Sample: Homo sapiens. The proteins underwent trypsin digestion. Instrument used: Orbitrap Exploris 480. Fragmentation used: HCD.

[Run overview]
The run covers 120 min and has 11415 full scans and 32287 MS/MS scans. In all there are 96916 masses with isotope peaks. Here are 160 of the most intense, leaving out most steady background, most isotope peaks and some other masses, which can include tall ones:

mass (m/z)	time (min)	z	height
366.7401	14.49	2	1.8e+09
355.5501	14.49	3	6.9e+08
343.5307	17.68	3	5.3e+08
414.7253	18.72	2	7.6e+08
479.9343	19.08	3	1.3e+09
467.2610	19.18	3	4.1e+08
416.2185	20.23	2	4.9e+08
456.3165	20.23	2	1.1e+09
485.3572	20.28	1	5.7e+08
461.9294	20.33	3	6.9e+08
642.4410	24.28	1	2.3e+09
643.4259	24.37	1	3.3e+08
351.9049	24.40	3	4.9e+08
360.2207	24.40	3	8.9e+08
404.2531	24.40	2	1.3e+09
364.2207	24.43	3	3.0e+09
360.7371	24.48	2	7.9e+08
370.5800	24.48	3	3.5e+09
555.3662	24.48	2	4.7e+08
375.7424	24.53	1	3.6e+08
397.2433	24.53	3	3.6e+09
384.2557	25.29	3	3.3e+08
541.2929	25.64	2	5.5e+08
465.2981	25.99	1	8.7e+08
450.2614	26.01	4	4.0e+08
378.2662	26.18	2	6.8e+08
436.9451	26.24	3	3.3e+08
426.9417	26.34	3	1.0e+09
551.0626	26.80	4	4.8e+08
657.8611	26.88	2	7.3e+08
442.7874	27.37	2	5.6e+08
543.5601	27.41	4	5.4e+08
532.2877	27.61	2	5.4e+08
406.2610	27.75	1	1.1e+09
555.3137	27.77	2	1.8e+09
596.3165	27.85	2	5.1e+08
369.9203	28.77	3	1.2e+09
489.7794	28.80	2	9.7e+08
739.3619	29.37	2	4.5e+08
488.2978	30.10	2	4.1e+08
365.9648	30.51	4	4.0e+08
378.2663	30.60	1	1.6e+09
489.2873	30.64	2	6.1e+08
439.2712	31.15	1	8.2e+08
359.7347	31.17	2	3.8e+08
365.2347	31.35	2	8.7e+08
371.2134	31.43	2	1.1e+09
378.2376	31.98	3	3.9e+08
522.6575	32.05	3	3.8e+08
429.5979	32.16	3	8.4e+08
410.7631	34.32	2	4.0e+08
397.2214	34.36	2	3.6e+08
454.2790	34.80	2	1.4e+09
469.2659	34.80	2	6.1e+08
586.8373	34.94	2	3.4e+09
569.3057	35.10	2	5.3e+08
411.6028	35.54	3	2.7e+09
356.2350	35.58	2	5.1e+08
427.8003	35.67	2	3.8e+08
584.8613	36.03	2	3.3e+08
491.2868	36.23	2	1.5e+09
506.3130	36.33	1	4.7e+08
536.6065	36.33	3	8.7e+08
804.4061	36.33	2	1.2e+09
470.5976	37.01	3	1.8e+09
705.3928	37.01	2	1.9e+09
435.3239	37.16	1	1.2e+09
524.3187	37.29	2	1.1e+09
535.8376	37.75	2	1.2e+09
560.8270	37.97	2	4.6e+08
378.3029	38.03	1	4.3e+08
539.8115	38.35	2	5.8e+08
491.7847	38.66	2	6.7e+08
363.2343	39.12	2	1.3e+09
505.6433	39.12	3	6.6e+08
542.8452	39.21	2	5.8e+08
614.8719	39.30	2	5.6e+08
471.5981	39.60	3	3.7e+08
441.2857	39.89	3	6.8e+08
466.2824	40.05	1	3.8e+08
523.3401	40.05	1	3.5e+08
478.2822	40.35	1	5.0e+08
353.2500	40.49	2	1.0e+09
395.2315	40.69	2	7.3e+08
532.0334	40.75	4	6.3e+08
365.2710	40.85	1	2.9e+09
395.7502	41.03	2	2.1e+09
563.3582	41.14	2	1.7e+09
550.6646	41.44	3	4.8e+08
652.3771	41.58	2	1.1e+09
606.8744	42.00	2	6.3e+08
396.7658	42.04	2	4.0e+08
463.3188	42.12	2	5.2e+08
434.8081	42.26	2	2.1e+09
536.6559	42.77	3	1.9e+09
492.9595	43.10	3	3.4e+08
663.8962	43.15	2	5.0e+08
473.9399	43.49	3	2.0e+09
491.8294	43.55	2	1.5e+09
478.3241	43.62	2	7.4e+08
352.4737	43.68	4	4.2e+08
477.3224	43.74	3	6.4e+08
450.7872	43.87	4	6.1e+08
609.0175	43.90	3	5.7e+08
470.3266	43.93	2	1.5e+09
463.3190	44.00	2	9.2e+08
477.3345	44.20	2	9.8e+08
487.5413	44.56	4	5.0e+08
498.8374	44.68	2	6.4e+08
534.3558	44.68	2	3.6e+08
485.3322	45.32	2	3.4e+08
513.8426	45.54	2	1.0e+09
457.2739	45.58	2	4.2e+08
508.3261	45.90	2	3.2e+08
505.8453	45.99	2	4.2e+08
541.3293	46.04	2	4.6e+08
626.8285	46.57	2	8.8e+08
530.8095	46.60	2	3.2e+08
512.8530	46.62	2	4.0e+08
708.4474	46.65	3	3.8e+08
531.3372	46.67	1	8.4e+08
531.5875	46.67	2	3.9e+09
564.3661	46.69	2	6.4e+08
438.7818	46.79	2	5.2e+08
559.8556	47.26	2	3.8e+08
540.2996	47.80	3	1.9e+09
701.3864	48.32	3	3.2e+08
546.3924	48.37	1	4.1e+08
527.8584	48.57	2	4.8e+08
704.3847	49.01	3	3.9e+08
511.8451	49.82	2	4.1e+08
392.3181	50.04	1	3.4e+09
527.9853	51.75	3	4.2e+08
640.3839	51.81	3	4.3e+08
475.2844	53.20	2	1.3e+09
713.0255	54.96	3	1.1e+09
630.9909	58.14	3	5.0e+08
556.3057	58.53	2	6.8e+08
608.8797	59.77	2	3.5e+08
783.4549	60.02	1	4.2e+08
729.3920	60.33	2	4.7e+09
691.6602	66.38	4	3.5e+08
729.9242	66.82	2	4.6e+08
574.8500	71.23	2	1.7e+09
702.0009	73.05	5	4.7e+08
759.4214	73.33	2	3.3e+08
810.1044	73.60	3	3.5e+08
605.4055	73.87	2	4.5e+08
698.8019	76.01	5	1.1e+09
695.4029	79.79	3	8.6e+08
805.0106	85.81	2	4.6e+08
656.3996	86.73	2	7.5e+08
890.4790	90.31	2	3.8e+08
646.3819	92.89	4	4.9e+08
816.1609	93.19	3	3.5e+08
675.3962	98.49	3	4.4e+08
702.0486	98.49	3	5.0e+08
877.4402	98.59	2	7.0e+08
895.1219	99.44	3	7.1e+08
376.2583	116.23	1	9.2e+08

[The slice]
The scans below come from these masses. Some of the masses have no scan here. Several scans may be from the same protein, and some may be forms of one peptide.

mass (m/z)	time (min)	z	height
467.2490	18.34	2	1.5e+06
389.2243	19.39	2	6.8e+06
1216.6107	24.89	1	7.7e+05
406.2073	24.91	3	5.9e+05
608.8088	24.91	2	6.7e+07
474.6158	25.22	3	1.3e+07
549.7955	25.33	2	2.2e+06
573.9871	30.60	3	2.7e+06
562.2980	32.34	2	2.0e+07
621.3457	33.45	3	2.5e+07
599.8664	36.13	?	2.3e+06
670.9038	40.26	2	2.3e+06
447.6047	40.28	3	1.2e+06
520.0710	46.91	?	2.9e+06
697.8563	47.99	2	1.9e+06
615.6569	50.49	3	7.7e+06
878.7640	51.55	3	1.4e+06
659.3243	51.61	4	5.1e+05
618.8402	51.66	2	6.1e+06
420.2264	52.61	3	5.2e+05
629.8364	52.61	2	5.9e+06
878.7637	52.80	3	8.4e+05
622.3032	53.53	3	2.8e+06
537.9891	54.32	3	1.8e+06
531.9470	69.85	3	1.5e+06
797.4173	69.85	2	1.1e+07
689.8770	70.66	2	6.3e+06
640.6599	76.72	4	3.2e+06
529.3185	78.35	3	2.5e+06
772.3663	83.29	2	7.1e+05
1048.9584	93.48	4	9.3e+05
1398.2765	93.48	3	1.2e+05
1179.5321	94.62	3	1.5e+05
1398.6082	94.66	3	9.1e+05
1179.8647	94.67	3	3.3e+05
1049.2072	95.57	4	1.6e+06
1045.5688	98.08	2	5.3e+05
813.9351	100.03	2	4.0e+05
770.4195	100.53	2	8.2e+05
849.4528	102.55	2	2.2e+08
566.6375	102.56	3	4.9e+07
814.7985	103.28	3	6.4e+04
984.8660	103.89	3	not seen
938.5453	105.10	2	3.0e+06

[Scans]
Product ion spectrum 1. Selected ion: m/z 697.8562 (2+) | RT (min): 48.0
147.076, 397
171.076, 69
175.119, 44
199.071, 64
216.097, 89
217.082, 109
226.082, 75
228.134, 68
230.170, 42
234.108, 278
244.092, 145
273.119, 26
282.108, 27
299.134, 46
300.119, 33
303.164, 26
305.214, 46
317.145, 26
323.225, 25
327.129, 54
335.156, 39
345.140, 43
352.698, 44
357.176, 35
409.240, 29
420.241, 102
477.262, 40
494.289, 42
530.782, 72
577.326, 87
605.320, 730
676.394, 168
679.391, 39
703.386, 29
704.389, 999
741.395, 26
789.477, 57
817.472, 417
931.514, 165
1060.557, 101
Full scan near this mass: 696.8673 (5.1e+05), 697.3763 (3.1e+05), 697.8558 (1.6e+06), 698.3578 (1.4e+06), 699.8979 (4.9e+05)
Leading candidate: [+304.2071]-DGQVINETSQ [99%]
Source protein: Vimentin (VIM, P08670)
Annotated peaks: 147.08: y1; 234.11: y2; 335.16: y3; 420.24: b1; 477.26: b2; 605.32: b3; 704.39: b4; 817.47: b5; 931.51: b6; 1060.56: b7; 216.10: y2-H2O; 217.08: y2-NH3; 317.15: y3-H2O; 577.33: a3; 676.39: a4; 789.48: a5; 226.08: internal NE-H2O; 228.13: internal QV; 244.09: internal NE; 327.13: internal NET-H2O; 345.14: internal NET; 357.18: internal INE; 305.21: cleaved tag

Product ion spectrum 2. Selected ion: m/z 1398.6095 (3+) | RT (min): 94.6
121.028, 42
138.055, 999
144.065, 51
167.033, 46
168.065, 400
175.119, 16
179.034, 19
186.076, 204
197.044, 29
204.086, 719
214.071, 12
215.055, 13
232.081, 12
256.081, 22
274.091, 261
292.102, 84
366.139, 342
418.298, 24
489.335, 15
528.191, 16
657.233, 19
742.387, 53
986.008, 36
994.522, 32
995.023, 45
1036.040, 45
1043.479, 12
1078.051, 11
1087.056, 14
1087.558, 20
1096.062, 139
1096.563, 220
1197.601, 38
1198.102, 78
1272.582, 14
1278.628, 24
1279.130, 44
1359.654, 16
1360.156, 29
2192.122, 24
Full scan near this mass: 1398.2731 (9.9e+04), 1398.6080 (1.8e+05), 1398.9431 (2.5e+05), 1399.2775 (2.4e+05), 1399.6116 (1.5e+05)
Leading candidate: [+304.2071]-LAN[+2204.7724]LTQGEDQYYLR via the M+1 peak [90%]
Source protein: Clusterin (CLU, P10909)
Annotated peaks: 175.12: y1; 742.39: y5; 1043.48: y8; 1272.58: y10; 418.30: b1; 489.34: b2; 138.06: HexNAc fragment; 144.07: HexNAc fragment; 168.07: HexNAc-2H2O; 186.08: HexNAc-H2O; 204.09: HexNAc; 274.09: NeuAc-H2O; 292.10: NeuAc; 366.14: HexHexNAc; 528.19: Hex2HexNAc; 657.23: HexHexNAcNeuAc; 994.52: Y0^2+; 1096.06: Y1^2+; 1197.60: Y2^2+; 1278.63: Y3^2+; 1359.65: Y4^2+; 995.02: Y0^2+ M+1; 1096.56: Y1^2+ M+1; 1198.10: Y2^2+ M+1; 1279.13: Y3^2+ M+1; 1360.16: Y4^2+ M+1

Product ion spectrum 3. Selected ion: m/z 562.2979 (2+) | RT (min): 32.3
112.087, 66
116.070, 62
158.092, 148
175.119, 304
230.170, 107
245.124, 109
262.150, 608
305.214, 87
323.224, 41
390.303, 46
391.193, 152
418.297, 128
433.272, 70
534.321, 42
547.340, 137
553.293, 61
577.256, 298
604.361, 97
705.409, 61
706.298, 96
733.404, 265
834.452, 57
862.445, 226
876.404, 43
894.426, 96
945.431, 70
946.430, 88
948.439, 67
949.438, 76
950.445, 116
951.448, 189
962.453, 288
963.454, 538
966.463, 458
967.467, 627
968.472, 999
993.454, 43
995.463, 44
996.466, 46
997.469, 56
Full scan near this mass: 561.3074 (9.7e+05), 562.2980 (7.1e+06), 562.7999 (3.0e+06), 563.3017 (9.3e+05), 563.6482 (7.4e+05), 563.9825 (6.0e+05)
Leading candidate: [+304.2071]-LEGEESR [99%]
Source protein: Vimentin (VIM, P08670) (or a close relative)
Annotated peaks: 175.12: y1; 262.15: y2; 391.19: y3; 577.26: y5; 706.30: y6; 418.30: b1; 547.34: b2; 604.36: b3; 733.40: b4; 862.45: b5; 158.09: y1-NH3; 245.12: y2-NH3; 390.30: a1; 705.41: a4; 834.45: a5; 553.29: prec-H2O^2+; 112.09: imm R-NH3; 305.21: cleaved tag

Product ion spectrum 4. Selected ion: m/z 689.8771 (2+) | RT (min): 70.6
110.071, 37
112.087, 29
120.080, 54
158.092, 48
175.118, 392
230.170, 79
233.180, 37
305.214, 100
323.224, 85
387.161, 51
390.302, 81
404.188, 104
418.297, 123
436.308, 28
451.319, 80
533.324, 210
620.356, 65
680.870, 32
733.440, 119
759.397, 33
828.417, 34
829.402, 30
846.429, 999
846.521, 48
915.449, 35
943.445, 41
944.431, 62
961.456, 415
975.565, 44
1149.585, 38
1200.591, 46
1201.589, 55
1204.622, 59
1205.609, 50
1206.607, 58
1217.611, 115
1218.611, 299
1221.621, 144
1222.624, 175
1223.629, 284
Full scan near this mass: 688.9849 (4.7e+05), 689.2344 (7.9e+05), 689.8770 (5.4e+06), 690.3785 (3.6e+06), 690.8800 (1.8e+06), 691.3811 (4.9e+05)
Leading candidate: [+304.2071]-IDSLLENDR [99%]
Source protein: Clusterin (CLU, P10909)
Annotated peaks: 175.12: y1; 404.19: y3; 759.40: y6; 846.43: y7; 961.46: y8; 418.30: b1; 533.32: b2; 620.36: b3; 733.44: b4; 846.52: b5; 975.57: b6; 158.09: y1-NH3; 387.16: y3-NH3; 828.42: y7-H2O; 829.40: y7-NH3; 943.45: y8-H2O; 944.43: y8-NH3; 390.30: a1; 680.87: prec-H2O^2+; 112.09: imm R-NH3; 305.21: cleaved tag

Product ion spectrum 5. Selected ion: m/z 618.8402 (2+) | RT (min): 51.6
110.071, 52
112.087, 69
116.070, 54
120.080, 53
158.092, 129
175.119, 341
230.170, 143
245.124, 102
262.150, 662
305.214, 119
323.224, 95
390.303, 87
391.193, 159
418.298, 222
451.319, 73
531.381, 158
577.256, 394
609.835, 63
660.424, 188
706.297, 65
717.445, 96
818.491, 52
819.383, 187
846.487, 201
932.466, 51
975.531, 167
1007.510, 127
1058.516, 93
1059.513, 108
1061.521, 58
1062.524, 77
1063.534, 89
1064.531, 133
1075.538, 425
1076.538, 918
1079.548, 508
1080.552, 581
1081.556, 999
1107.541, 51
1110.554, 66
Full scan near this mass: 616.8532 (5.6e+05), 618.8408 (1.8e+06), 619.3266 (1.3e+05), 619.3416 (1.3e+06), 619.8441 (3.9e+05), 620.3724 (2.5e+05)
Relative to scan 3, the neutral mass is about 113.08 Da heavier. Recurring here: scan 3's b1, y1, y2, y3, y5 and y6. Shifted by that mass: that scan's b2 to 660.42 (b3 here), b3 to 717.45 (b4 here), b4 to 846.49 (b5 here), b5 to 975.53 (b6 here).
Leading candidate: [+304.2071]-LLEGEESR [99%]
Source protein: Vimentin (VIM, P08670) (or a close relative)
Annotated peaks: 175.12: y1; 262.15: y2; 391.19: y3; 577.26: y5; 706.30: y6; 819.38: y7; 418.30: b1; 531.38: b2; 660.42: b3; 717.45: b4; 846.49: b5; 975.53: b6; 158.09: y1-NH3; 245.12: y2-NH3; 390.30: a1; 818.49: a5; 609.84: prec-H2O^2+; 112.09: imm R-NH3; 305.21: cleaved tag

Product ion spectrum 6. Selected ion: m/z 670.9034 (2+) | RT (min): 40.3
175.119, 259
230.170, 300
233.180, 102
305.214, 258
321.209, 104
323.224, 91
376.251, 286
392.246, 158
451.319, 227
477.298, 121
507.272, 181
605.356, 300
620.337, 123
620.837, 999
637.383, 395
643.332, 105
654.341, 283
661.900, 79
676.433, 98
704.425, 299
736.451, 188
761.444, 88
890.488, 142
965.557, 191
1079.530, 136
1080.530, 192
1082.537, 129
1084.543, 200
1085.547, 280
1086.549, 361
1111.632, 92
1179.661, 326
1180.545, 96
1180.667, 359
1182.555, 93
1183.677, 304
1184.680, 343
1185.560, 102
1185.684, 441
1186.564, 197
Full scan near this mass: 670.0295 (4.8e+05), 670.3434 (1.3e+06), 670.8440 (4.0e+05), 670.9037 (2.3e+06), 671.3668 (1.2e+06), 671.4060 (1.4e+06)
Leading candidate: [+304.2071]-ATQVGEK[+304.2071] [99%]
Source protein: Vasodilator-stimulated phosphoprotein (VASP, P50552)
Annotated peaks: 451.32: y1; 637.38: y3; 736.45: y4; 965.56: y6; 376.25: b1; 477.30: b2; 605.36: b3; 704.43: b4; 761.44: b5; 890.49: b6; 676.43: a4; 661.90: prec-H2O^2+; 305.21: cleaved tag

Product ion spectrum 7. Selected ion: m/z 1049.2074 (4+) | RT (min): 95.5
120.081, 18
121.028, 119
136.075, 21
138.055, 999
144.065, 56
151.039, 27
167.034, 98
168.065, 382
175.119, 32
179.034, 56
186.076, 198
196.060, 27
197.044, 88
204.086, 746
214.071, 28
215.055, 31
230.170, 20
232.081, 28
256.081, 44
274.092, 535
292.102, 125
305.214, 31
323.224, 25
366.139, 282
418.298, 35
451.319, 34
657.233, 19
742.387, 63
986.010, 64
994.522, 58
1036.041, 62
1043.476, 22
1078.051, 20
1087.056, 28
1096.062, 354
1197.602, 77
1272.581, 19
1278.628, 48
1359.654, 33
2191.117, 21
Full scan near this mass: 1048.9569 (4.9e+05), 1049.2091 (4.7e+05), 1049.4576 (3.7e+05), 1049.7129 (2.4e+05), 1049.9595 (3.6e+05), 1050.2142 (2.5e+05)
Leading candidate: [+304.2071]-LAN[+2204.7724]LTQGEDQYYLR via the M+1 peak [90%]
Source protein: Clusterin (CLU, P10909)
Annotated peaks: 175.12: y1; 742.39: y5; 1043.48: y8; 1272.58: y10; 418.30: b1; 138.06: HexNAc fragment; 144.07: HexNAc fragment; 168.07: HexNAc-2H2O; 186.08: HexNAc-H2O; 204.09: HexNAc; 274.09: NeuAc-H2O; 292.10: NeuAc; 366.14: HexHexNAc; 657.23: HexHexNAcNeuAc; 994.52: Y0^2+; 1096.06: Y1^2+; 1197.60: Y2^2+; 1278.63: Y3^2+; 1359.65: Y4^2+; 2191.12: Y1; 136.08: imm Y; 305.21: cleaved tag

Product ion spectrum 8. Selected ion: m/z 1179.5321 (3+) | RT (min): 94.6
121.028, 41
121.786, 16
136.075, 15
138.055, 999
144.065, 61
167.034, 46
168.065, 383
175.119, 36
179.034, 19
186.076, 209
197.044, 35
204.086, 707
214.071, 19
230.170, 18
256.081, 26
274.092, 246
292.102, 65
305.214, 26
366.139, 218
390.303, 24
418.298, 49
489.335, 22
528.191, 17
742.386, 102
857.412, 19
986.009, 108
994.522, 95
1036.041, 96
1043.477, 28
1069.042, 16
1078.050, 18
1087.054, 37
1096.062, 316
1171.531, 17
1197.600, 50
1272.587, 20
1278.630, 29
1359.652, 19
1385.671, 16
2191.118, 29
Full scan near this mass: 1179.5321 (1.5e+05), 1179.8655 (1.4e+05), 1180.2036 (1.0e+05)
Leading candidate: [+304.2071]-LAN[+1548.5448]LTQGEDQYYLR [90%]
Source protein: Clusterin (CLU, P10909)
Annotated peaks: 175.12: y1; 742.39: y5; 857.41: y6; 1043.48: y8; 1171.53: y9; 1272.59: y10; 1385.67: y11; 418.30: b1; 489.34: b2; 390.30: a1; 138.06: HexNAc fragment; 144.07: HexNAc fragment; 168.07: HexNAc-2H2O; 186.08: HexNAc-H2O; 204.09: HexNAc; 274.09: NeuAc-H2O; 292.10: NeuAc; 366.14: HexHexNAc; 528.19: Hex2HexNAc; 994.52: Y0^2+; 1096.06: Y1^2+; 1197.60: Y2^2+; 1278.63: Y3^2+; 1359.65: Y4^2+; 2191.12: Y1; 136.08: imm Y; 305.21: cleaved tag

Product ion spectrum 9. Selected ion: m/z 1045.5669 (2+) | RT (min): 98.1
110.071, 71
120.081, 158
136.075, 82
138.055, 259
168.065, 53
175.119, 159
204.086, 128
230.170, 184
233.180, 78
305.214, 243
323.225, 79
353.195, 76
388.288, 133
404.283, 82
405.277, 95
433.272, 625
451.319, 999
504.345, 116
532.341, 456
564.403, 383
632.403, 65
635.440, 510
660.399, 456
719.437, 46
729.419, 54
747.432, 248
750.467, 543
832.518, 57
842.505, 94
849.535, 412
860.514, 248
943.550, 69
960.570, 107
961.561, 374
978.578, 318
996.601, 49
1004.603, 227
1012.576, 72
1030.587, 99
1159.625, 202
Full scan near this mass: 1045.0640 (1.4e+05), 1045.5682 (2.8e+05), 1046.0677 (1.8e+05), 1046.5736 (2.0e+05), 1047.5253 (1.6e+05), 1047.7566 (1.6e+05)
Leading candidate: [+304.2071]-QVQSLTC[+47.9847]EVDALK[+304.2071] [90%]
Source protein: Vimentin (VIM, P08670)
Annotated peaks: 451.32: y1; 564.40: y2; 635.44: y3; 750.47: y4; 849.54: y5; 978.58: y6; 433.27: b1; 532.34: b2; 660.40: b3; 747.43: b4; 860.51: b5; 961.56: b6; 960.57: y6-H2O; 729.42: b4-H2O; 842.51: b5-H2O; 943.55: b6-H2O; 405.28: a1; 504.35: a2; 632.40: a3; 719.44: a4; 832.52: a5; 305.21: cleaved tag

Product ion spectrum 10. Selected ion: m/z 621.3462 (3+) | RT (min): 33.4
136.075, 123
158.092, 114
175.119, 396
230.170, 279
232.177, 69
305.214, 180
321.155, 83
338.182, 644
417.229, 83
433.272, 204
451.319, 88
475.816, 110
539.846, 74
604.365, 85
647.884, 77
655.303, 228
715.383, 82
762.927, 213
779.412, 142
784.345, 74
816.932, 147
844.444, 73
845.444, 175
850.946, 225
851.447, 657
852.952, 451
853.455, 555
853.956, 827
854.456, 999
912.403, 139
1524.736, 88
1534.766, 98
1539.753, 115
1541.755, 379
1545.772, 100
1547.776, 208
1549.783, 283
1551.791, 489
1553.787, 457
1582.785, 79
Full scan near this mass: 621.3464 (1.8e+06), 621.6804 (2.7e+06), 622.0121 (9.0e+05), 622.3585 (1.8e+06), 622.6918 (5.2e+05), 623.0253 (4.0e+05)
Leading candidate: not identified

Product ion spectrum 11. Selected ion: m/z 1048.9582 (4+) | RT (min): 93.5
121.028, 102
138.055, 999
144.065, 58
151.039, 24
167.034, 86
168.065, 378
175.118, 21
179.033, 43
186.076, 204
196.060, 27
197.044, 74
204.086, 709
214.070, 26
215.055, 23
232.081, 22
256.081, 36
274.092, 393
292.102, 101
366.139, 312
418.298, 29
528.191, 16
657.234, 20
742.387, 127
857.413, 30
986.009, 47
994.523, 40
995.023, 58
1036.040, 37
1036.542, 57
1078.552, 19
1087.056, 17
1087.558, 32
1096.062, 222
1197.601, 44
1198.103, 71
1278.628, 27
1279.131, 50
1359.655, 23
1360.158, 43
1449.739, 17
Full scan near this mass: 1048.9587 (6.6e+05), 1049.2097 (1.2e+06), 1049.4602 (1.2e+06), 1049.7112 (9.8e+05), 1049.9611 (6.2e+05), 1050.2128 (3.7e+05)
Leading candidate: [+304.2071]-LAN[+2204.7724]LTQGEDQYYLR [90%]
Source protein: Clusterin (CLU, P10909)
Annotated peaks: 175.12: y1; 742.39: y5; 857.41: y6; 418.30: b1; 138.06: HexNAc fragment; 144.07: HexNAc fragment; 168.07: HexNAc-2H2O; 186.08: HexNAc-H2O; 204.09: HexNAc; 274.09: NeuAc-H2O; 292.10: NeuAc; 366.14: HexHexNAc; 528.19: Hex2HexNAc; 657.23: HexHexNAcNeuAc; 994.52: Y0^2+; 1096.06: Y1^2+; 1197.60: Y2^2+; 1278.63: Y3^2+; 1359.66: Y4^2+; 995.02: Y0^2+ M+1; 1198.10: Y2^2+ M+1; 1279.13: Y3^2+ M+1; 1360.16: Y4^2+ M+1

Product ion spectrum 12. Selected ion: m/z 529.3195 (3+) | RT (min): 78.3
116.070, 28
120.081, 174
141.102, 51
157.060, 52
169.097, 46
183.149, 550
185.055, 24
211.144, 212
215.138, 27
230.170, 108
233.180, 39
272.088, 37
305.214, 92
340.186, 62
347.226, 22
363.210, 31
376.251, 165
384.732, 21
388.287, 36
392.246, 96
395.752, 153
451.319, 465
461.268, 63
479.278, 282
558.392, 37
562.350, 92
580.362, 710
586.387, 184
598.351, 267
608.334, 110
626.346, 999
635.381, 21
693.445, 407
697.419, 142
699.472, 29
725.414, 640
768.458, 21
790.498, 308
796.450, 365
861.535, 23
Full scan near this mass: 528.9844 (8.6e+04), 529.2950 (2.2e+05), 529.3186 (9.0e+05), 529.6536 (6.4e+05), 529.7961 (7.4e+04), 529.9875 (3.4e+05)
Leading candidate: [+304.2071]-SSFVAPLEK[+304.2071] [99%]
Source protein: Pigment epithelium-derived factor (SERPINF1, P36955)
Annotated peaks: 451.32: y1; 580.36: y2; 693.45: y3; 347.23: y3^2+; 790.50: y4; 395.75: y4^2+; 861.54: y5; 392.25: b1; 479.28: b2; 626.35: b3; 725.41: b4; 796.45: b5; 562.35: y2-H2O; 461.27: b2-H2O; 608.33: b3-H2O; 598.35: a3; 697.42: a4; 768.46: a5; 141.10: internal AP-CO; 169.10: internal AP; 183.15: internal PL-CO; 211.14: internal PL; 340.19: internal PLE; 120.08: imm F; 305.21: cleaved tag

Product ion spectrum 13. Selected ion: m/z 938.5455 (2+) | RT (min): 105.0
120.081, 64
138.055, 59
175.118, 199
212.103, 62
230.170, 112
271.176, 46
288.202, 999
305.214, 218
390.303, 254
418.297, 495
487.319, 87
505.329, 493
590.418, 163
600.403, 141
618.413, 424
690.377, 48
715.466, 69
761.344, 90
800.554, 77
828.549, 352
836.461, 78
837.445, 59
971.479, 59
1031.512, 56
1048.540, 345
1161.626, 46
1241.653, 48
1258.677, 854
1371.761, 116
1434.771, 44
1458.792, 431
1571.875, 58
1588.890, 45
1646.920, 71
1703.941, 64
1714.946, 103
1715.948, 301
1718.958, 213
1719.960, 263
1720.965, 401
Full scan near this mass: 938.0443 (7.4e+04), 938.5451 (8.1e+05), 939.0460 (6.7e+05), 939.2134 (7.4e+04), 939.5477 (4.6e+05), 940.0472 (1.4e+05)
Leading candidate: [+304.2071]-ISLPLPNFSSLN[+0.9840]LR [99%]
Source protein: Vimentin (VIM, P08670)
Annotated peaks: 175.12: y1; 288.20: y2; 690.38: y6; 837.45: y7; 1048.54: y9; 1161.63: y10; 1258.68: y11; 1371.76: y12; 1458.79: y13; 418.30: b1; 505.33: b2; 618.41: b3; 715.47: b4; 828.55: b5; 1588.89: b12; 271.18: y2-NH3; 1031.51: y9-NH3; 1241.65: y11-NH3; 487.32: b2-H2O; 600.40: b3-H2O; 390.30: a1; 590.42: a3; 800.55: a5; 212.10: internal PN; 120.08: imm F; 305.21: cleaved tag

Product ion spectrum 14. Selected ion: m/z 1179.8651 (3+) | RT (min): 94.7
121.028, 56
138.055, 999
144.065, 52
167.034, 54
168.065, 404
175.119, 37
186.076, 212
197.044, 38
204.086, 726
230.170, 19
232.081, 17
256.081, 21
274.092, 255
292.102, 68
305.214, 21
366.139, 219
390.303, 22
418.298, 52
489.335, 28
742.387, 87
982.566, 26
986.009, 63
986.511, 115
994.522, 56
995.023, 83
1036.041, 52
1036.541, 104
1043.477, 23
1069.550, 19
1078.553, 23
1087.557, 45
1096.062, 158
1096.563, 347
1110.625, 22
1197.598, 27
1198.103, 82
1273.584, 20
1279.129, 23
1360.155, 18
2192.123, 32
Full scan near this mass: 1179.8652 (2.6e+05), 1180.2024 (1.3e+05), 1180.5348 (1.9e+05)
Leading candidate: [+304.2071]-LAN[+1548.5448]LTQGEDQYYLR via the M+1 peak [90%]
Source protein: Clusterin (CLU, P10909)
Annotated peaks: 175.12: y1; 742.39: y5; 1043.48: y8; 418.30: b1; 489.34: b2; 390.30: a1; 138.06: HexNAc fragment; 144.07: HexNAc fragment; 168.07: HexNAc-2H2O; 186.08: HexNAc-H2O; 204.09: HexNAc; 274.09: NeuAc-H2O; 292.10: NeuAc; 366.14: HexHexNAc; 994.52: Y0^2+; 1096.06: Y1^2+; 1197.60: Y2^2+; 305.21: cleaved tag; 995.02: Y0^2+ M+1; 1096.56: Y1^2+ M+1; 1198.10: Y2^2+ M+1

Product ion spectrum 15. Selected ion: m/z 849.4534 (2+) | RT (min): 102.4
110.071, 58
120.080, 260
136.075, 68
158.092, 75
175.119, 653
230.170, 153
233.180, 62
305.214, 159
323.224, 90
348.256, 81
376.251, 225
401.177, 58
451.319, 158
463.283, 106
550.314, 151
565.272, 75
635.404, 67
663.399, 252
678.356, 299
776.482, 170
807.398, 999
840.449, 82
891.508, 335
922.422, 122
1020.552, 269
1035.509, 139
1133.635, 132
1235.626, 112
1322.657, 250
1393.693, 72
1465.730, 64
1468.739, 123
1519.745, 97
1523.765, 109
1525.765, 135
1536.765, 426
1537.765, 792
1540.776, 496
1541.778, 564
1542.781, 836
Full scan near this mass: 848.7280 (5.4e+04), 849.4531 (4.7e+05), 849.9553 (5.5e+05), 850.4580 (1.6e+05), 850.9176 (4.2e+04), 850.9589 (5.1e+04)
Leading candidate: [+304.2071]-ASSIIDELFQDR [99%]
Source protein: Clusterin (CLU, P10909)
Annotated peaks: 175.12: y1; 565.27: y4; 678.36: y5; 807.40: y6; 922.42: y7; 1035.51: y8; 1235.63: y10; 1322.66: y11; 376.25: b1; 463.28: b2; 550.31: b3; 663.40: b4; 776.48: b5; 891.51: b6; 1020.55: b7; 1133.64: b8; 158.09: y1-NH3; 401.18: y3-NH3; 348.26: a1; 635.40: a4; 840.45: prec-H2O^2+; 120.08: imm F; 305.21: cleaved tag

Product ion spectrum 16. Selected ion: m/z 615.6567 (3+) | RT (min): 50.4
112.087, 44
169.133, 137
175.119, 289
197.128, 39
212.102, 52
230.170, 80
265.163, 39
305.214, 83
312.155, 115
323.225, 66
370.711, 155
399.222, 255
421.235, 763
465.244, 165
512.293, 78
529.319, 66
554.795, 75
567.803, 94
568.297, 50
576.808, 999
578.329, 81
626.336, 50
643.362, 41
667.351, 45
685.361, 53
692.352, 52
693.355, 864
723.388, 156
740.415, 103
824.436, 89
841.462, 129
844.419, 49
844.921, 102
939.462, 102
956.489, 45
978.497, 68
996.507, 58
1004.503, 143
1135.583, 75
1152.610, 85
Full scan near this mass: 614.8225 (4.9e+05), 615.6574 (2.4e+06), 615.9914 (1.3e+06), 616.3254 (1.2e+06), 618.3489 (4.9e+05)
Leading candidate: [+304.2071]-C[+57.0215]LDPVDTPNPTRR [99%]
Source protein: Antileukoproteinase (SLPI, P03973)
Annotated peaks: 175.12: y1; 529.32: y4; 265.16: y4^2+; 643.36: y5; 740.42: y6; 370.71: y6^2+; 841.46: y7; 421.24: y7^2+; 956.49: y8; 1152.61: y10; 576.81: y10^2+; 465.24: b1; 578.33: b2; 693.36: b3; 1004.50: b6; 512.29: y4-NH3; 626.34: y5-NH3; 723.39: y6-NH3; 824.44: y7-NH3; 939.46: y8-NH3; 1135.58: y10-NH3; 567.80: y10-H2O^2+; 568.30: y10-NH3^2+; 169.13: internal PV-CO; 197.13: internal PV; 212.10: internal PN; 312.16: internal DPV; 112.09: imm R-NH3; 305.21: cleaved tag

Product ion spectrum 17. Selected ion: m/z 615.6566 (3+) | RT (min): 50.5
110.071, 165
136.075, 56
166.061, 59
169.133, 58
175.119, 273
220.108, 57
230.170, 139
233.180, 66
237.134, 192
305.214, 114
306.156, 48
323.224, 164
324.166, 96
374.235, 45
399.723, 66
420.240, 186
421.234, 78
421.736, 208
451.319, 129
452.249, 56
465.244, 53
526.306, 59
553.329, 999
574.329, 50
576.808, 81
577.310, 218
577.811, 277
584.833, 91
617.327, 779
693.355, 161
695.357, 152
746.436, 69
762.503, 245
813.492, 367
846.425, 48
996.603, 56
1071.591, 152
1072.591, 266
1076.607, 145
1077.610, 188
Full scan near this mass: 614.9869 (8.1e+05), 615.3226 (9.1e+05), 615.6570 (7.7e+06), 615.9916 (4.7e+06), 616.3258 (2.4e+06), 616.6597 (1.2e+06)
Same precursor as scan 16 and at about the same time. Recurring here: scan 16's b1, b3, y1, y7^2+ and y10^2+.
Leading candidate: [+304.2071]-C[+57.0215]LDPVDTPNPTRR [90%]
Source protein: Antileukoproteinase (SLPI, P03973)
Annotated peaks: 175.12: y1; 421.23: y7^2+; 576.81: y10^2+; 465.24: b1; 693.36: b3; 305.21: cleaved tag

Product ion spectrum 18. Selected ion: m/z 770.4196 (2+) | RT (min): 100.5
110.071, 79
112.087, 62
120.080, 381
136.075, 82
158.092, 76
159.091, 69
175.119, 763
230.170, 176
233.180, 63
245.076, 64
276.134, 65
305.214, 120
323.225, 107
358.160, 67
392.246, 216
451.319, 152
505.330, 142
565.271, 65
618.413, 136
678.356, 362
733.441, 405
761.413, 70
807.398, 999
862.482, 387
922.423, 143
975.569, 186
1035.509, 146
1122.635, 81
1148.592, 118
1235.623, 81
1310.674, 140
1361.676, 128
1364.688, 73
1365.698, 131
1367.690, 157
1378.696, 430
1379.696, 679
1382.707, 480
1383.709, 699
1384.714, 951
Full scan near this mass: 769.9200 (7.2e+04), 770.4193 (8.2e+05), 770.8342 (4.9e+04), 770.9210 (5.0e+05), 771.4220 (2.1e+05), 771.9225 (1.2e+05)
Compared with scan 15, this peptide measures about 158.07 Da lighter. The peaks in common include that scan's y1, y4, y5, y6, y7 and y8. Moved by the same mass: scan 15's b3 to 392.25 (b1 here), b4 to 505.33 (b2 here), b5 to 618.41 (b3 here), b6 to 733.44 (b4 here), b7 to 862.48 (b5 here).
Leading candidate: [+304.2071]-SIIDELFQDR [99%]
Source protein: Clusterin (CLU, P10909)
Annotated peaks: 175.12: y1; 565.27: y4; 678.36: y5; 807.40: y6; 922.42: y7; 1035.51: y8; 1148.59: y9; 392.25: b1; 505.33: b2; 618.41: b3; 733.44: b4; 862.48: b5; 975.57: b6; 1122.64: b7; 158.09: y1-NH3; 761.41: prec-H2O^2+; 245.08: internal DE; 276.13: internal FQ; 358.16: internal IDE; 112.09: imm R-NH3; 120.08: imm F; 305.21: cleaved tag

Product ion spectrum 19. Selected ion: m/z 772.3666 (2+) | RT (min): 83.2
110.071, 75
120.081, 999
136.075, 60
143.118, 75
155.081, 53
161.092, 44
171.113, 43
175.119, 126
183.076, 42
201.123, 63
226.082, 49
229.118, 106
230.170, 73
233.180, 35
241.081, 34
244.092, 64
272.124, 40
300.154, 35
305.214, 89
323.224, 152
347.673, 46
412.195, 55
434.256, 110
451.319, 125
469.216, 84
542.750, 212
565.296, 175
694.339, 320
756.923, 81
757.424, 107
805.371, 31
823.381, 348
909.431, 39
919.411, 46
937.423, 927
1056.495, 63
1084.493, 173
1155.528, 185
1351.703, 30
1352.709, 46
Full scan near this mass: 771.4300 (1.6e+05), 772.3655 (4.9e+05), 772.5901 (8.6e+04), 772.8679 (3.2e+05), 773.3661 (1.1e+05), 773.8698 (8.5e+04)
Leading candidate: [+304.2071]-EMEENFAVEAA [99%]
Source protein: Vimentin (VIM, P08670)
Annotated peaks: 161.09: y2; 434.26: b1; 565.30: b2; 694.34: b3; 823.38: b4; 937.42: b5; 1084.49: b6; 1155.53: b7; 272.12: y3-H2O; 805.37: b4-H2O; 919.41: b5-H2O; 909.43: a5; 1056.50: a6; 143.12: internal AV-CO; 171.11: internal AV; 201.12: internal VE-CO; 226.08: internal EN-H2O; 229.12: internal VE; 244.09: internal EN; 300.15: internal AVE; 120.08: imm F; 305.21: cleaved tag

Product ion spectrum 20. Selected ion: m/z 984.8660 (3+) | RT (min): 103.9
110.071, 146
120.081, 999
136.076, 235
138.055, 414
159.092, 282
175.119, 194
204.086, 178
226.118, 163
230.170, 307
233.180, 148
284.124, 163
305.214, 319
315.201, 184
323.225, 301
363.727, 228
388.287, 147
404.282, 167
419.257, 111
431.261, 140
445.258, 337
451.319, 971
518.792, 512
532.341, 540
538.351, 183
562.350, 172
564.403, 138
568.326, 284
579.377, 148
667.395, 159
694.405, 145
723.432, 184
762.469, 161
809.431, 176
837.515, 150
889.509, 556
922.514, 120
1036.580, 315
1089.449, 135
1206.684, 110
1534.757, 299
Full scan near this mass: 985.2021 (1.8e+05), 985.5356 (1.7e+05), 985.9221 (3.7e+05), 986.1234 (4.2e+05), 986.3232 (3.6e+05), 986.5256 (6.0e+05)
Leading candidate: [+304.2071]-NIPPYFVALVPQEEELDDQK[+304.2071] [99%]
Source protein: X-ray repair cross-complementing protein 6 (XRCC6, P12956)
Annotated peaks: 451.32: y1; 579.38: y2; 694.41: y3; 809.43: y4; 922.51: y5; 1534.76: y10; 419.26: b1; 532.34: b2; 889.51: b5; 1036.58: b6; 1206.68: b8; 562.35: y2-NH3; 226.12: internal PQ; 120.08: imm F; 136.08: imm Y; 305.21: cleaved tag

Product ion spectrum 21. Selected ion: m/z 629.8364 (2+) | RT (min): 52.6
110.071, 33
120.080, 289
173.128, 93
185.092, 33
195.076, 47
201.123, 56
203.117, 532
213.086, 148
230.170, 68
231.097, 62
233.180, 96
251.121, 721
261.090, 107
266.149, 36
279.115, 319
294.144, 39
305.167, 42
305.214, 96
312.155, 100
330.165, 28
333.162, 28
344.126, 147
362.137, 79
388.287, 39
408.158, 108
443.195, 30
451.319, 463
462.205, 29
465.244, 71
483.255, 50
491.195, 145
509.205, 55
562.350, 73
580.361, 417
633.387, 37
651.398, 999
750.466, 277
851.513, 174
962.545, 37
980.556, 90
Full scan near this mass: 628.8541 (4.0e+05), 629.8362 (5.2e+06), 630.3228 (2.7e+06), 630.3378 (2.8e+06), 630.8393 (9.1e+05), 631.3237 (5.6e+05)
Leading candidate: FMETVAEK[+304.2071] [99%]
Source protein: Clusterin (CLU, P10909)
Annotated peaks: 451.32: y1; 580.36: y2; 651.40: y3; 750.47: y4; 851.51: y5; 980.56: y6; 279.12: b2; 408.16: b3; 509.21: b4; 562.35: y2-H2O; 633.39: y3-H2O; 962.55: y6-H2O; 491.20: b4-H2O; 251.12: a2; 173.13: internal TV-CO; 201.12: internal TV; 213.09: internal ET-H2O; 231.10: internal ET; 261.09: internal ME; 312.16: internal ETV-H2O; 330.17: internal ETV; 344.13: internal MET-H2O; 362.14: internal MET; 120.08: imm F; 305.21: cleaved tag

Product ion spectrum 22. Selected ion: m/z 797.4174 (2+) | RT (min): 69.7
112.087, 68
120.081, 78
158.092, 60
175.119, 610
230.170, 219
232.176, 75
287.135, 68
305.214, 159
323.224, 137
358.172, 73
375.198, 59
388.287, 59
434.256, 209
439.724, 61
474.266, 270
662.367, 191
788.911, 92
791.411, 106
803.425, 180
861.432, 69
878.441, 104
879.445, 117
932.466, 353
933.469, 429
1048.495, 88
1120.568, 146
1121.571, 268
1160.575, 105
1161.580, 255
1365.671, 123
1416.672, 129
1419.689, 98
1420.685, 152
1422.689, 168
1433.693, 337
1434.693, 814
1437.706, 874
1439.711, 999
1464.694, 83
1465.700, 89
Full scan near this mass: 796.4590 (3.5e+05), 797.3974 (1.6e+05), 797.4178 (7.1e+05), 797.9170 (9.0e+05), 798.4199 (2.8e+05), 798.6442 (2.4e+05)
Leading candidate: [+304.2071]-ELDESLQ[+0.9840]VAER [98%]
Source protein: Clusterin (CLU, P10909)
Annotated peaks: 175.12: y1; 375.20: y3; 474.27: y4; 803.43: y7; 932.47: y8; 1160.58: y10; 434.26: b1; 662.37: b3; 791.41: b4; 878.44: b5; 1120.57: b7; 158.09: y1-NH3; 287.14: y2-NH3; 358.17: y3-NH3; 112.09: imm R-NH3; 305.21: cleaved tag; 879.45: b5 M+1

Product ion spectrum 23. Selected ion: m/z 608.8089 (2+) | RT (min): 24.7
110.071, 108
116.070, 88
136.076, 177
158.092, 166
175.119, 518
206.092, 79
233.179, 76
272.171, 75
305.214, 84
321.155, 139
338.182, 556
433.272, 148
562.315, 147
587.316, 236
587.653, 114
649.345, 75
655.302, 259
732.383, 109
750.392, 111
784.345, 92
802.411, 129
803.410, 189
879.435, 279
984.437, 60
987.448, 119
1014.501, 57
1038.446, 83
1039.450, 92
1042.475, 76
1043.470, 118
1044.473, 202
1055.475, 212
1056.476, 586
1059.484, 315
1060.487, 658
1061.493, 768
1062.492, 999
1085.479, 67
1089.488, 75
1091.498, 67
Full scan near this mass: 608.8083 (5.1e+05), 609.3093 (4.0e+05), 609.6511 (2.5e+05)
Leading candidate: [+304.2071]-QESTEYR [99%]
Source protein: Vimentin (VIM, P08670)
Annotated peaks: 175.12: y1; 338.18: y2; 655.30: y5; 784.35: y6; 433.27: b1; 562.32: b2; 649.35: b3; 750.39: b4; 879.44: b5; 158.09: y1-NH3; 321.16: y2-NH3; 732.38: b4-H2O; 136.08: imm Y; 305.21: cleaved tag

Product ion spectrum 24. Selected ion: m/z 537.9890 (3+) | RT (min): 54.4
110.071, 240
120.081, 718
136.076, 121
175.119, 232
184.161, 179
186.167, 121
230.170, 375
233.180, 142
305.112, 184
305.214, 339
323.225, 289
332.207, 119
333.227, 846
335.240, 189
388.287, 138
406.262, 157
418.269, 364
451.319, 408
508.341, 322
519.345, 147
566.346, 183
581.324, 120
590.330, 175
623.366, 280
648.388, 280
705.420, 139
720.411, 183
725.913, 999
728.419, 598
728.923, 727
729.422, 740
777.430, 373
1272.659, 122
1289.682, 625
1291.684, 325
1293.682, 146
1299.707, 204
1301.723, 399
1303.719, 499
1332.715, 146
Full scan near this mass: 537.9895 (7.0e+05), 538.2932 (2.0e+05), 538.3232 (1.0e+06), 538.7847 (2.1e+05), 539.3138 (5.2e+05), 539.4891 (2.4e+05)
Leading candidate: [+304.2071]-TIEELRDK[+304.2071] [99%]
Source protein: Keratin, type I cytoskeletal 13 (KRT13, P13646) (or a close relative), a common contaminant
Annotated peaks: 451.32: y1; 566.35: y2; 418.27: y4^2+; 406.26: b1; 519.35: b2; 648.39: b3; 777.43: b4; 581.32: b7^2+; 705.42: y3-NH3; 305.21: cleaved tag

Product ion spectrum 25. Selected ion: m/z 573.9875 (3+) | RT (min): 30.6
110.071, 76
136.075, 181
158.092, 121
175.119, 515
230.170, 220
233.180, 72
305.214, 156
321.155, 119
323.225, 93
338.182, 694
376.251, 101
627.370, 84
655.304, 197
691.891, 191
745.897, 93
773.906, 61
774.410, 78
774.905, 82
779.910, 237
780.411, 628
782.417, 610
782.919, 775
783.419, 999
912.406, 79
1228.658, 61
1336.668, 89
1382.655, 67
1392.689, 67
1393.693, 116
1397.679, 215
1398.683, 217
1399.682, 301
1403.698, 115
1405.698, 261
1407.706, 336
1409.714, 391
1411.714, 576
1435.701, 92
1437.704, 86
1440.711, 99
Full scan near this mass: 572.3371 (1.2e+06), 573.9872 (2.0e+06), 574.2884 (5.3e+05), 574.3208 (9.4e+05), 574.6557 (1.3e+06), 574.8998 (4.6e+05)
Relative to scan 23, the neutral mass is about 503.34 Da heavier. The peaks in common include that scan's y1, y2 and y5.
Leading candidate: [+304.2071]-AK[+304.2071]QESTEYR [99%]
Source protein: Vimentin (VIM, P08670)
Annotated peaks: 175.12: y1; 338.18: y2; 655.30: y5; 912.41: y7; 376.25: b1; 627.37: b6^2+; 691.89: b7^2+; 158.09: y1-NH3; 321.16: y2-NH3; 136.08: imm Y; 305.21: cleaved tag

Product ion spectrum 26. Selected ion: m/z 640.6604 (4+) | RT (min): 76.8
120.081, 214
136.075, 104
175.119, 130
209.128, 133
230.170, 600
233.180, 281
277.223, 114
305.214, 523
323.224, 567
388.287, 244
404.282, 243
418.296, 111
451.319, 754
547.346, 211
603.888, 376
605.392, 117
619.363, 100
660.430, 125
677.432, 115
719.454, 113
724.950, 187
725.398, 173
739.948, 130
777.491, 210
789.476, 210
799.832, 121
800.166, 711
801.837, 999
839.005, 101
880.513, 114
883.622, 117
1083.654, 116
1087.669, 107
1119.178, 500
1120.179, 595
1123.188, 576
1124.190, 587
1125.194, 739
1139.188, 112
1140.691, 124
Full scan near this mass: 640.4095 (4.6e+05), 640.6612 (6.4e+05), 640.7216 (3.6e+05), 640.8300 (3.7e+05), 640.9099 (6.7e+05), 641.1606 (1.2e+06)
Leading candidate: [+304.2071]-VK[+304.2071]QELLEEVK[+304.2071]K[+304.2071] [99%]
Source protein: Vasodilator-stimulated phosphoprotein (VASP, P50552)
Annotated peaks: 451.32: y1; 883.62: y2; 677.43: y6^2+; 719.45: y10^3+; 404.28: b1; 547.35: b4^2+; 603.89: b5^2+; 660.43: b6^2+; 724.95: b7^2+; 789.48: b8^2+; 839.01: b9^2+; 305.21: cleaved tag

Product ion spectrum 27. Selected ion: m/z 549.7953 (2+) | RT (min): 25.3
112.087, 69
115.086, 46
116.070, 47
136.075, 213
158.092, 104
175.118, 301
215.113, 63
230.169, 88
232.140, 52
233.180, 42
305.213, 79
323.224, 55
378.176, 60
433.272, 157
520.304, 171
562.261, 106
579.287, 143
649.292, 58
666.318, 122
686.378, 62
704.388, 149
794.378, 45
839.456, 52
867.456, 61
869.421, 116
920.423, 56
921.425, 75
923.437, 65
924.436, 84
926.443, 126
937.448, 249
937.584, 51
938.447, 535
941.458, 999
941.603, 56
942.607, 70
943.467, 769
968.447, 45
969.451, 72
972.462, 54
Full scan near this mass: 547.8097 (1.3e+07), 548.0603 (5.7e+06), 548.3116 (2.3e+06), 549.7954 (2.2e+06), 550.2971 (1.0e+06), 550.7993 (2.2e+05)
Leading candidate: [+304.2071]-QSPSYGR [99%]
Source protein: Hornerin (HRNR, Q86YZ3), a common contaminant
Annotated peaks: 175.12: y1; 232.14: y2; 579.29: y5; 666.32: y6; 433.27: b1; 520.30: b2; 704.39: b4; 867.46: b5; 158.09: y1-NH3; 215.11: y2-NH3; 378.18: y3-NH3; 562.26: y5-NH3; 649.29: y6-NH3; 686.38: b4-H2O; 839.46: a5; 112.09: imm R-NH3; 136.08: imm Y; 305.21: cleaved tag

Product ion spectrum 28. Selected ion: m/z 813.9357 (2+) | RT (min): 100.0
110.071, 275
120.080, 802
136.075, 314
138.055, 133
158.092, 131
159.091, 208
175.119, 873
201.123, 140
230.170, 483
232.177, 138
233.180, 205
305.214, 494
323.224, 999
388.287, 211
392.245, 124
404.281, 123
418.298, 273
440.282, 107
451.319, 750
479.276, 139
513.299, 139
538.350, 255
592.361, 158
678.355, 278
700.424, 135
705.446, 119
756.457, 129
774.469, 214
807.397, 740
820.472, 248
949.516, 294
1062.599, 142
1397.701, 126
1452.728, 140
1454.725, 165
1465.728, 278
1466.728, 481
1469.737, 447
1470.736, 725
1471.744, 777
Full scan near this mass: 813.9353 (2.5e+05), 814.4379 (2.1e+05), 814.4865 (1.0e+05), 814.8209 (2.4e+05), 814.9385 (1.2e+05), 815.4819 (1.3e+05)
Relative to scan 15, this peptide measures about 71.04 Da lighter. The peaks in common include that scan's y1, y5 and y6. Shifted by that mass: scan 15's b2 to 392.25 (b1 here), b3 to 479.28 (b2 here), b4 to 592.36 (b3 here), b5 to 705.45 (b4 here), b6 to 820.47 (b5 here).
Leading candidate: [+304.2071]-SSIIDELFQDR [99%]
Source protein: Clusterin (CLU, P10909)
Annotated peaks: 175.12: y1; 678.36: y5; 807.40: y6; 392.25: b1; 479.28: b2; 592.36: b3; 705.45: b4; 820.47: b5; 949.52: b6; 1062.60: b7; 158.09: y1-NH3; 120.08: imm F; 305.21: cleaved tag

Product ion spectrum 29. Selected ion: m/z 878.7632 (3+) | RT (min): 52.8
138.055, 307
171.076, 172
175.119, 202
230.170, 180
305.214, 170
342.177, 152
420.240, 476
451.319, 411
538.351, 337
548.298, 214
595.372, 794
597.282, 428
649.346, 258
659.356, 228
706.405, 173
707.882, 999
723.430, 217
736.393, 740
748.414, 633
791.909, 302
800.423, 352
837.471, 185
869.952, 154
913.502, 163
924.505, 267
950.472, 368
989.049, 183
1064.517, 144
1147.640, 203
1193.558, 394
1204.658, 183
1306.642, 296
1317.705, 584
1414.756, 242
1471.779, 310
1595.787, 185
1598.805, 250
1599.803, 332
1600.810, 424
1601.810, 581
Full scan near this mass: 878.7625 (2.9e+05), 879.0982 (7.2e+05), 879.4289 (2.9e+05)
Leading candidate: [+304.2071]-DQTVSDNELQEM[+15.9949]SNQGSK[+304.2071] [99%]
Source protein: Clusterin (CLU, P10909)
Annotated peaks: 451.32: y1; 538.35: y2; 595.37: y3; 723.43: y4; 837.47: y5; 924.51: y6; 420.24: b1; 548.30: b2; 649.35: b3; 748.41: b4; 950.47: b6; 1064.52: b7; 1193.56: b8; 1306.64: b9; 706.41: y4-NH3; 305.21: cleaved tag

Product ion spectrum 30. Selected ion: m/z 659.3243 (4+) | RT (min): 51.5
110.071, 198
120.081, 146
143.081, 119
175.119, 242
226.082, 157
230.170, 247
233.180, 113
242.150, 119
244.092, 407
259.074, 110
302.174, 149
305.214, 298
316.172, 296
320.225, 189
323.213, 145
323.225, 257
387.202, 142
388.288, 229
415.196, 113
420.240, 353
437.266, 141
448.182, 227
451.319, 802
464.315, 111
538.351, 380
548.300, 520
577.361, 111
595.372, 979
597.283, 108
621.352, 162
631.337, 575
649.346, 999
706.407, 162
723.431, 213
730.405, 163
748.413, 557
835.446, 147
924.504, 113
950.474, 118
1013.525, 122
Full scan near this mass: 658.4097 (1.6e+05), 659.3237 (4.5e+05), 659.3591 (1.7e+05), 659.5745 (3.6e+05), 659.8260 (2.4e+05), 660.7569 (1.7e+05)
The same neutral mass as scan 29, in a different charge state. Recurring here: that scan's b3, b4, b6, y1, y2, y3, y4 and y6.
Leading candidate: [+304.2071]-DQTVSDNELQEM[+15.9949]SNQGSK[+304.2071] [99%]
Source protein: Clusterin (CLU, P10909)
Annotated peaks: 451.32: y1; 538.35: y2; 595.37: y3; 723.43: y4; 924.50: y6; 420.24: b1; 548.30: b2; 649.35: b3; 748.41: b4; 835.45: b5; 950.47: b6; 577.36: y3-H2O; 706.41: y4-NH3; 631.34: b3-H2O; 730.41: b4-H2O; 621.35: a3; 226.08: internal NE-H2O; 242.15: internal LQ; 244.09: internal NE; 305.21: cleaved tag

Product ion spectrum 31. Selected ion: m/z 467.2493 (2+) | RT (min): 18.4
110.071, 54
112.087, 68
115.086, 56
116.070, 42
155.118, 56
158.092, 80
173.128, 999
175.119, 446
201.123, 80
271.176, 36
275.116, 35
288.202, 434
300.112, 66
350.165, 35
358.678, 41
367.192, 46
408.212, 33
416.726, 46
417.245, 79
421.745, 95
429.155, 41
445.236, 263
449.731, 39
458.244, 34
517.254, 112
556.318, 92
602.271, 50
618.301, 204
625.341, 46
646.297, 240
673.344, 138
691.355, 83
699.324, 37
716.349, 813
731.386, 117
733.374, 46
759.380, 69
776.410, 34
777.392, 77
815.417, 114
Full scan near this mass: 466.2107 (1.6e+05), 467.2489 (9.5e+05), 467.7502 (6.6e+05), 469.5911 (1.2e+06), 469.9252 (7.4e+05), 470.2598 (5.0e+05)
Leading candidate: TVC[+57.0215]REIR [95%]
Source protein: Clusterin (CLU, P10909)
Annotated peaks: 175.12: y1; 288.20: y2; 417.25: y3; 733.37: y5; 367.19: y5^2+; 416.73: y6^2+; 201.12: b2; 517.25: b4; 646.30: b5; 759.38: b6; 158.09: y1-NH3; 271.18: y2-NH3; 556.32: y4-NH3; 716.35: y5-NH3; 358.68: y5-NH3^2+; 815.42: y6-NH3; 408.21: y6-NH3^2+; 173.13: a2; 618.30: a5; 731.39: a6; 458.24: prec-H2O^2+; 112.09: imm R-NH3

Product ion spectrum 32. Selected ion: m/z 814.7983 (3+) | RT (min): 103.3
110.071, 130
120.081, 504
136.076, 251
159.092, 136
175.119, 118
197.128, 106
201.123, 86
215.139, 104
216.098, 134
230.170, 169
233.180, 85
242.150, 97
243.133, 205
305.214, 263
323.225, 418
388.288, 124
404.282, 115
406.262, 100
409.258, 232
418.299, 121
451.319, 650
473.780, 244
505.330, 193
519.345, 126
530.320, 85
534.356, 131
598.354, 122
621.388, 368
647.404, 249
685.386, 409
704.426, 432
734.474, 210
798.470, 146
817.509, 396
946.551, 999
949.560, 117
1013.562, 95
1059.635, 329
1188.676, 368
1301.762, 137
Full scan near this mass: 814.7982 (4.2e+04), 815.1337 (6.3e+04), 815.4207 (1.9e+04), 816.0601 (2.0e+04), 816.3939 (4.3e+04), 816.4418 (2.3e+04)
Leading candidate: [+304.2071]-TLQGLEIELQSQLSM[+15.9949]K[+304.2071] [50%] / [+304.2071]-TIQGLEIELQSQLSM[+15.9949]K[+304.2071] [50%]
I/L variants: identical fragment masses.
Source protein: Keratin, type I cytoskeletal 13 (KRT13, P13646) (or a close relative), a common contaminant
Annotated peaks for the first candidate: 451.32: y1; 598.35: y2; 685.39: y3; 798.47: y4; 1013.56: y6; 406.26: b1; 519.35: b2; 647.40: b3; 704.43: b4; 817.51: b5; 946.55: b6; 1059.64: b7; 1188.68: b8; 1301.76: b9; 534.36: y2-CH4SO; 621.39: y3-CH4SO; 734.47: y4-CH4SO; 949.56: y6-CH4SO; 201.12: internal LS; 215.14: internal LE-CO; 216.10: internal QS; 242.15: internal LQ; 243.13: internal LE; 305.21: cleaved tag

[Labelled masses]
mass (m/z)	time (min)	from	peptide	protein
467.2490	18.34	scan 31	TVC[+57.0215]REIR	CLU
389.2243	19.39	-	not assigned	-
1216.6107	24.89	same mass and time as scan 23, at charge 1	[+304.2071]-QESTEYR	VIM
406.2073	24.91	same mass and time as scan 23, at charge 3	[+304.2071]-QESTEYR	VIM
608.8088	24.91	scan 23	[+304.2071]-QESTEYR	VIM
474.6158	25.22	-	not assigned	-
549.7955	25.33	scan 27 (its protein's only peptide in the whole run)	[+304.2071]-QSPSYGR	HRNR, a contaminant (rests on one peptide)
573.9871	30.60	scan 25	[+304.2071]-AK[+304.2071]QESTEYR	VIM
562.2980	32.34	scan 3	[+304.2071]-LEGEESR	VIM (or a close relative)
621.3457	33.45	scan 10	not assigned	-
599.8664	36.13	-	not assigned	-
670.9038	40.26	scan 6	[+304.2071]-ATQVGEK[+304.2071]	VASP
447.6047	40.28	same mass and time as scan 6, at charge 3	[+304.2071]-ATQVGEK[+304.2071]	VASP
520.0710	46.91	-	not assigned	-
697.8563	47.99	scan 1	[+304.2071]-DGQVINETSQ	VIM
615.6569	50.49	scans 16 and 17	[+304.2071]-C[+57.0215]LDPVDTPNPTRR	SLPI
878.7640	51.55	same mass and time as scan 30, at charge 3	[+304.2071]-DQTVSDNELQEM[+15.9949]SNQGSK[+304.2071]	CLU
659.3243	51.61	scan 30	[+304.2071]-DQTVSDNELQEM[+15.9949]SNQGSK[+304.2071]	CLU
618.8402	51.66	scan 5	[+304.2071]-LLEGEESR	VIM (or a close relative)
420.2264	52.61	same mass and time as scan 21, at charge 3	FMETVAEK[+304.2071]	CLU
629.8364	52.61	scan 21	FMETVAEK[+304.2071]	CLU
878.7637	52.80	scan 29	[+304.2071]-DQTVSDNELQEM[+15.9949]SNQGSK[+304.2071]	CLU
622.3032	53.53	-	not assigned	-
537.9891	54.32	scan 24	[+304.2071]-TIEELRDK[+304.2071]	KRT13 (or a close relative), a contaminant
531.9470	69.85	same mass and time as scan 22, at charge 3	[+304.2071]-ELDESLQ[+0.9840]VAER	CLU
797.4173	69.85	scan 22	[+304.2071]-ELDESLQ[+0.9840]VAER	CLU
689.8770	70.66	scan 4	[+304.2071]-IDSLLENDR	CLU
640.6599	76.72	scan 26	[+304.2071]-VK[+304.2071]QELLEEVK[+304.2071]K[+304.2071]	VASP
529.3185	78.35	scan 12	[+304.2071]-SSFVAPLEK[+304.2071]	SERPINF1
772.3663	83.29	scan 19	[+304.2071]-EMEENFAVEAA	VIM
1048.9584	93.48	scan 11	[+304.2071]-LAN[+2204.7724]LTQGEDQYYLR	CLU
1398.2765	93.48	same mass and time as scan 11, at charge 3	[+304.2071]-LAN[+2204.7724]LTQGEDQYYLR	CLU
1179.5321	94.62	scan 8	[+304.2071]-LAN[+1548.5448]LTQGEDQYYLR	CLU
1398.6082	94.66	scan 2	[+304.2071]-LAN[+2204.7724]LTQGEDQYYLR via the M+1 peak	CLU
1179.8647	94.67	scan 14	[+304.2071]-LAN[+1548.5448]LTQGEDQYYLR via the M+1 peak	CLU
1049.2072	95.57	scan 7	[+304.2071]-LAN[+2204.7724]LTQGEDQYYLR via the M+1 peak	CLU
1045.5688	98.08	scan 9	[+304.2071]-QVQSLTC[+47.9847]EVDALK[+304.2071]	VIM
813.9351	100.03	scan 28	[+304.2071]-SSIIDELFQDR	CLU
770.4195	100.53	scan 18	[+304.2071]-SIIDELFQDR	CLU
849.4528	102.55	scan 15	[+304.2071]-ASSIIDELFQDR	CLU
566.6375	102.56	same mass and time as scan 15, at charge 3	[+304.2071]-ASSIIDELFQDR	CLU
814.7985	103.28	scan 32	[+304.2071]-TLQGLEIELQSQLSM[+15.9949]K[+304.2071] (I or L uncertain)	KRT13 (or a close relative), a contaminant
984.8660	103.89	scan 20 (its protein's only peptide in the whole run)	[+304.2071]-NIPPYFVALVPQEEELDDQK[+304.2071]	XRCC6 (rests on one peptide)
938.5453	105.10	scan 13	[+304.2071]-ISLPLPNFSSLN[+0.9840]LR	VIM

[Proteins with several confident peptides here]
- Scans 1, 3, 5, 9, 13, 19, 23 and 25: 8 peptides of Vimentin (VIM, P08670). These scans cover residues 312-320, 322-334, 346-356, 403-424 and 451-460 of its 466 residues. 2 of the peptides could also come from a close relative.
- Scans 2, 4, 7, 8, 11, 14, 15, 18, 21, 22, 28, 29, 30 and 31: 9 peptides of Clusterin (CLU, P10909). These scans cover residues 23-40, 159-167, 183-194, 283-289, 326-336, 372-385 and 430-437 of its 449 residues.
- Scans 6 and 26: 2 peptides of Vasodilator-stimulated phosphoprotein (VASP, P50552). These scans cover residues 277-283 and 347-357 of its 380 residues.
- Scans 24 and 32: 2 peptides of Keratin, type I cytoskeletal 13 (KRT13, P13646), a common contaminant. These scans cover residues 158-165 and 327-342 of its 458 residues. Each could also come from a close relative.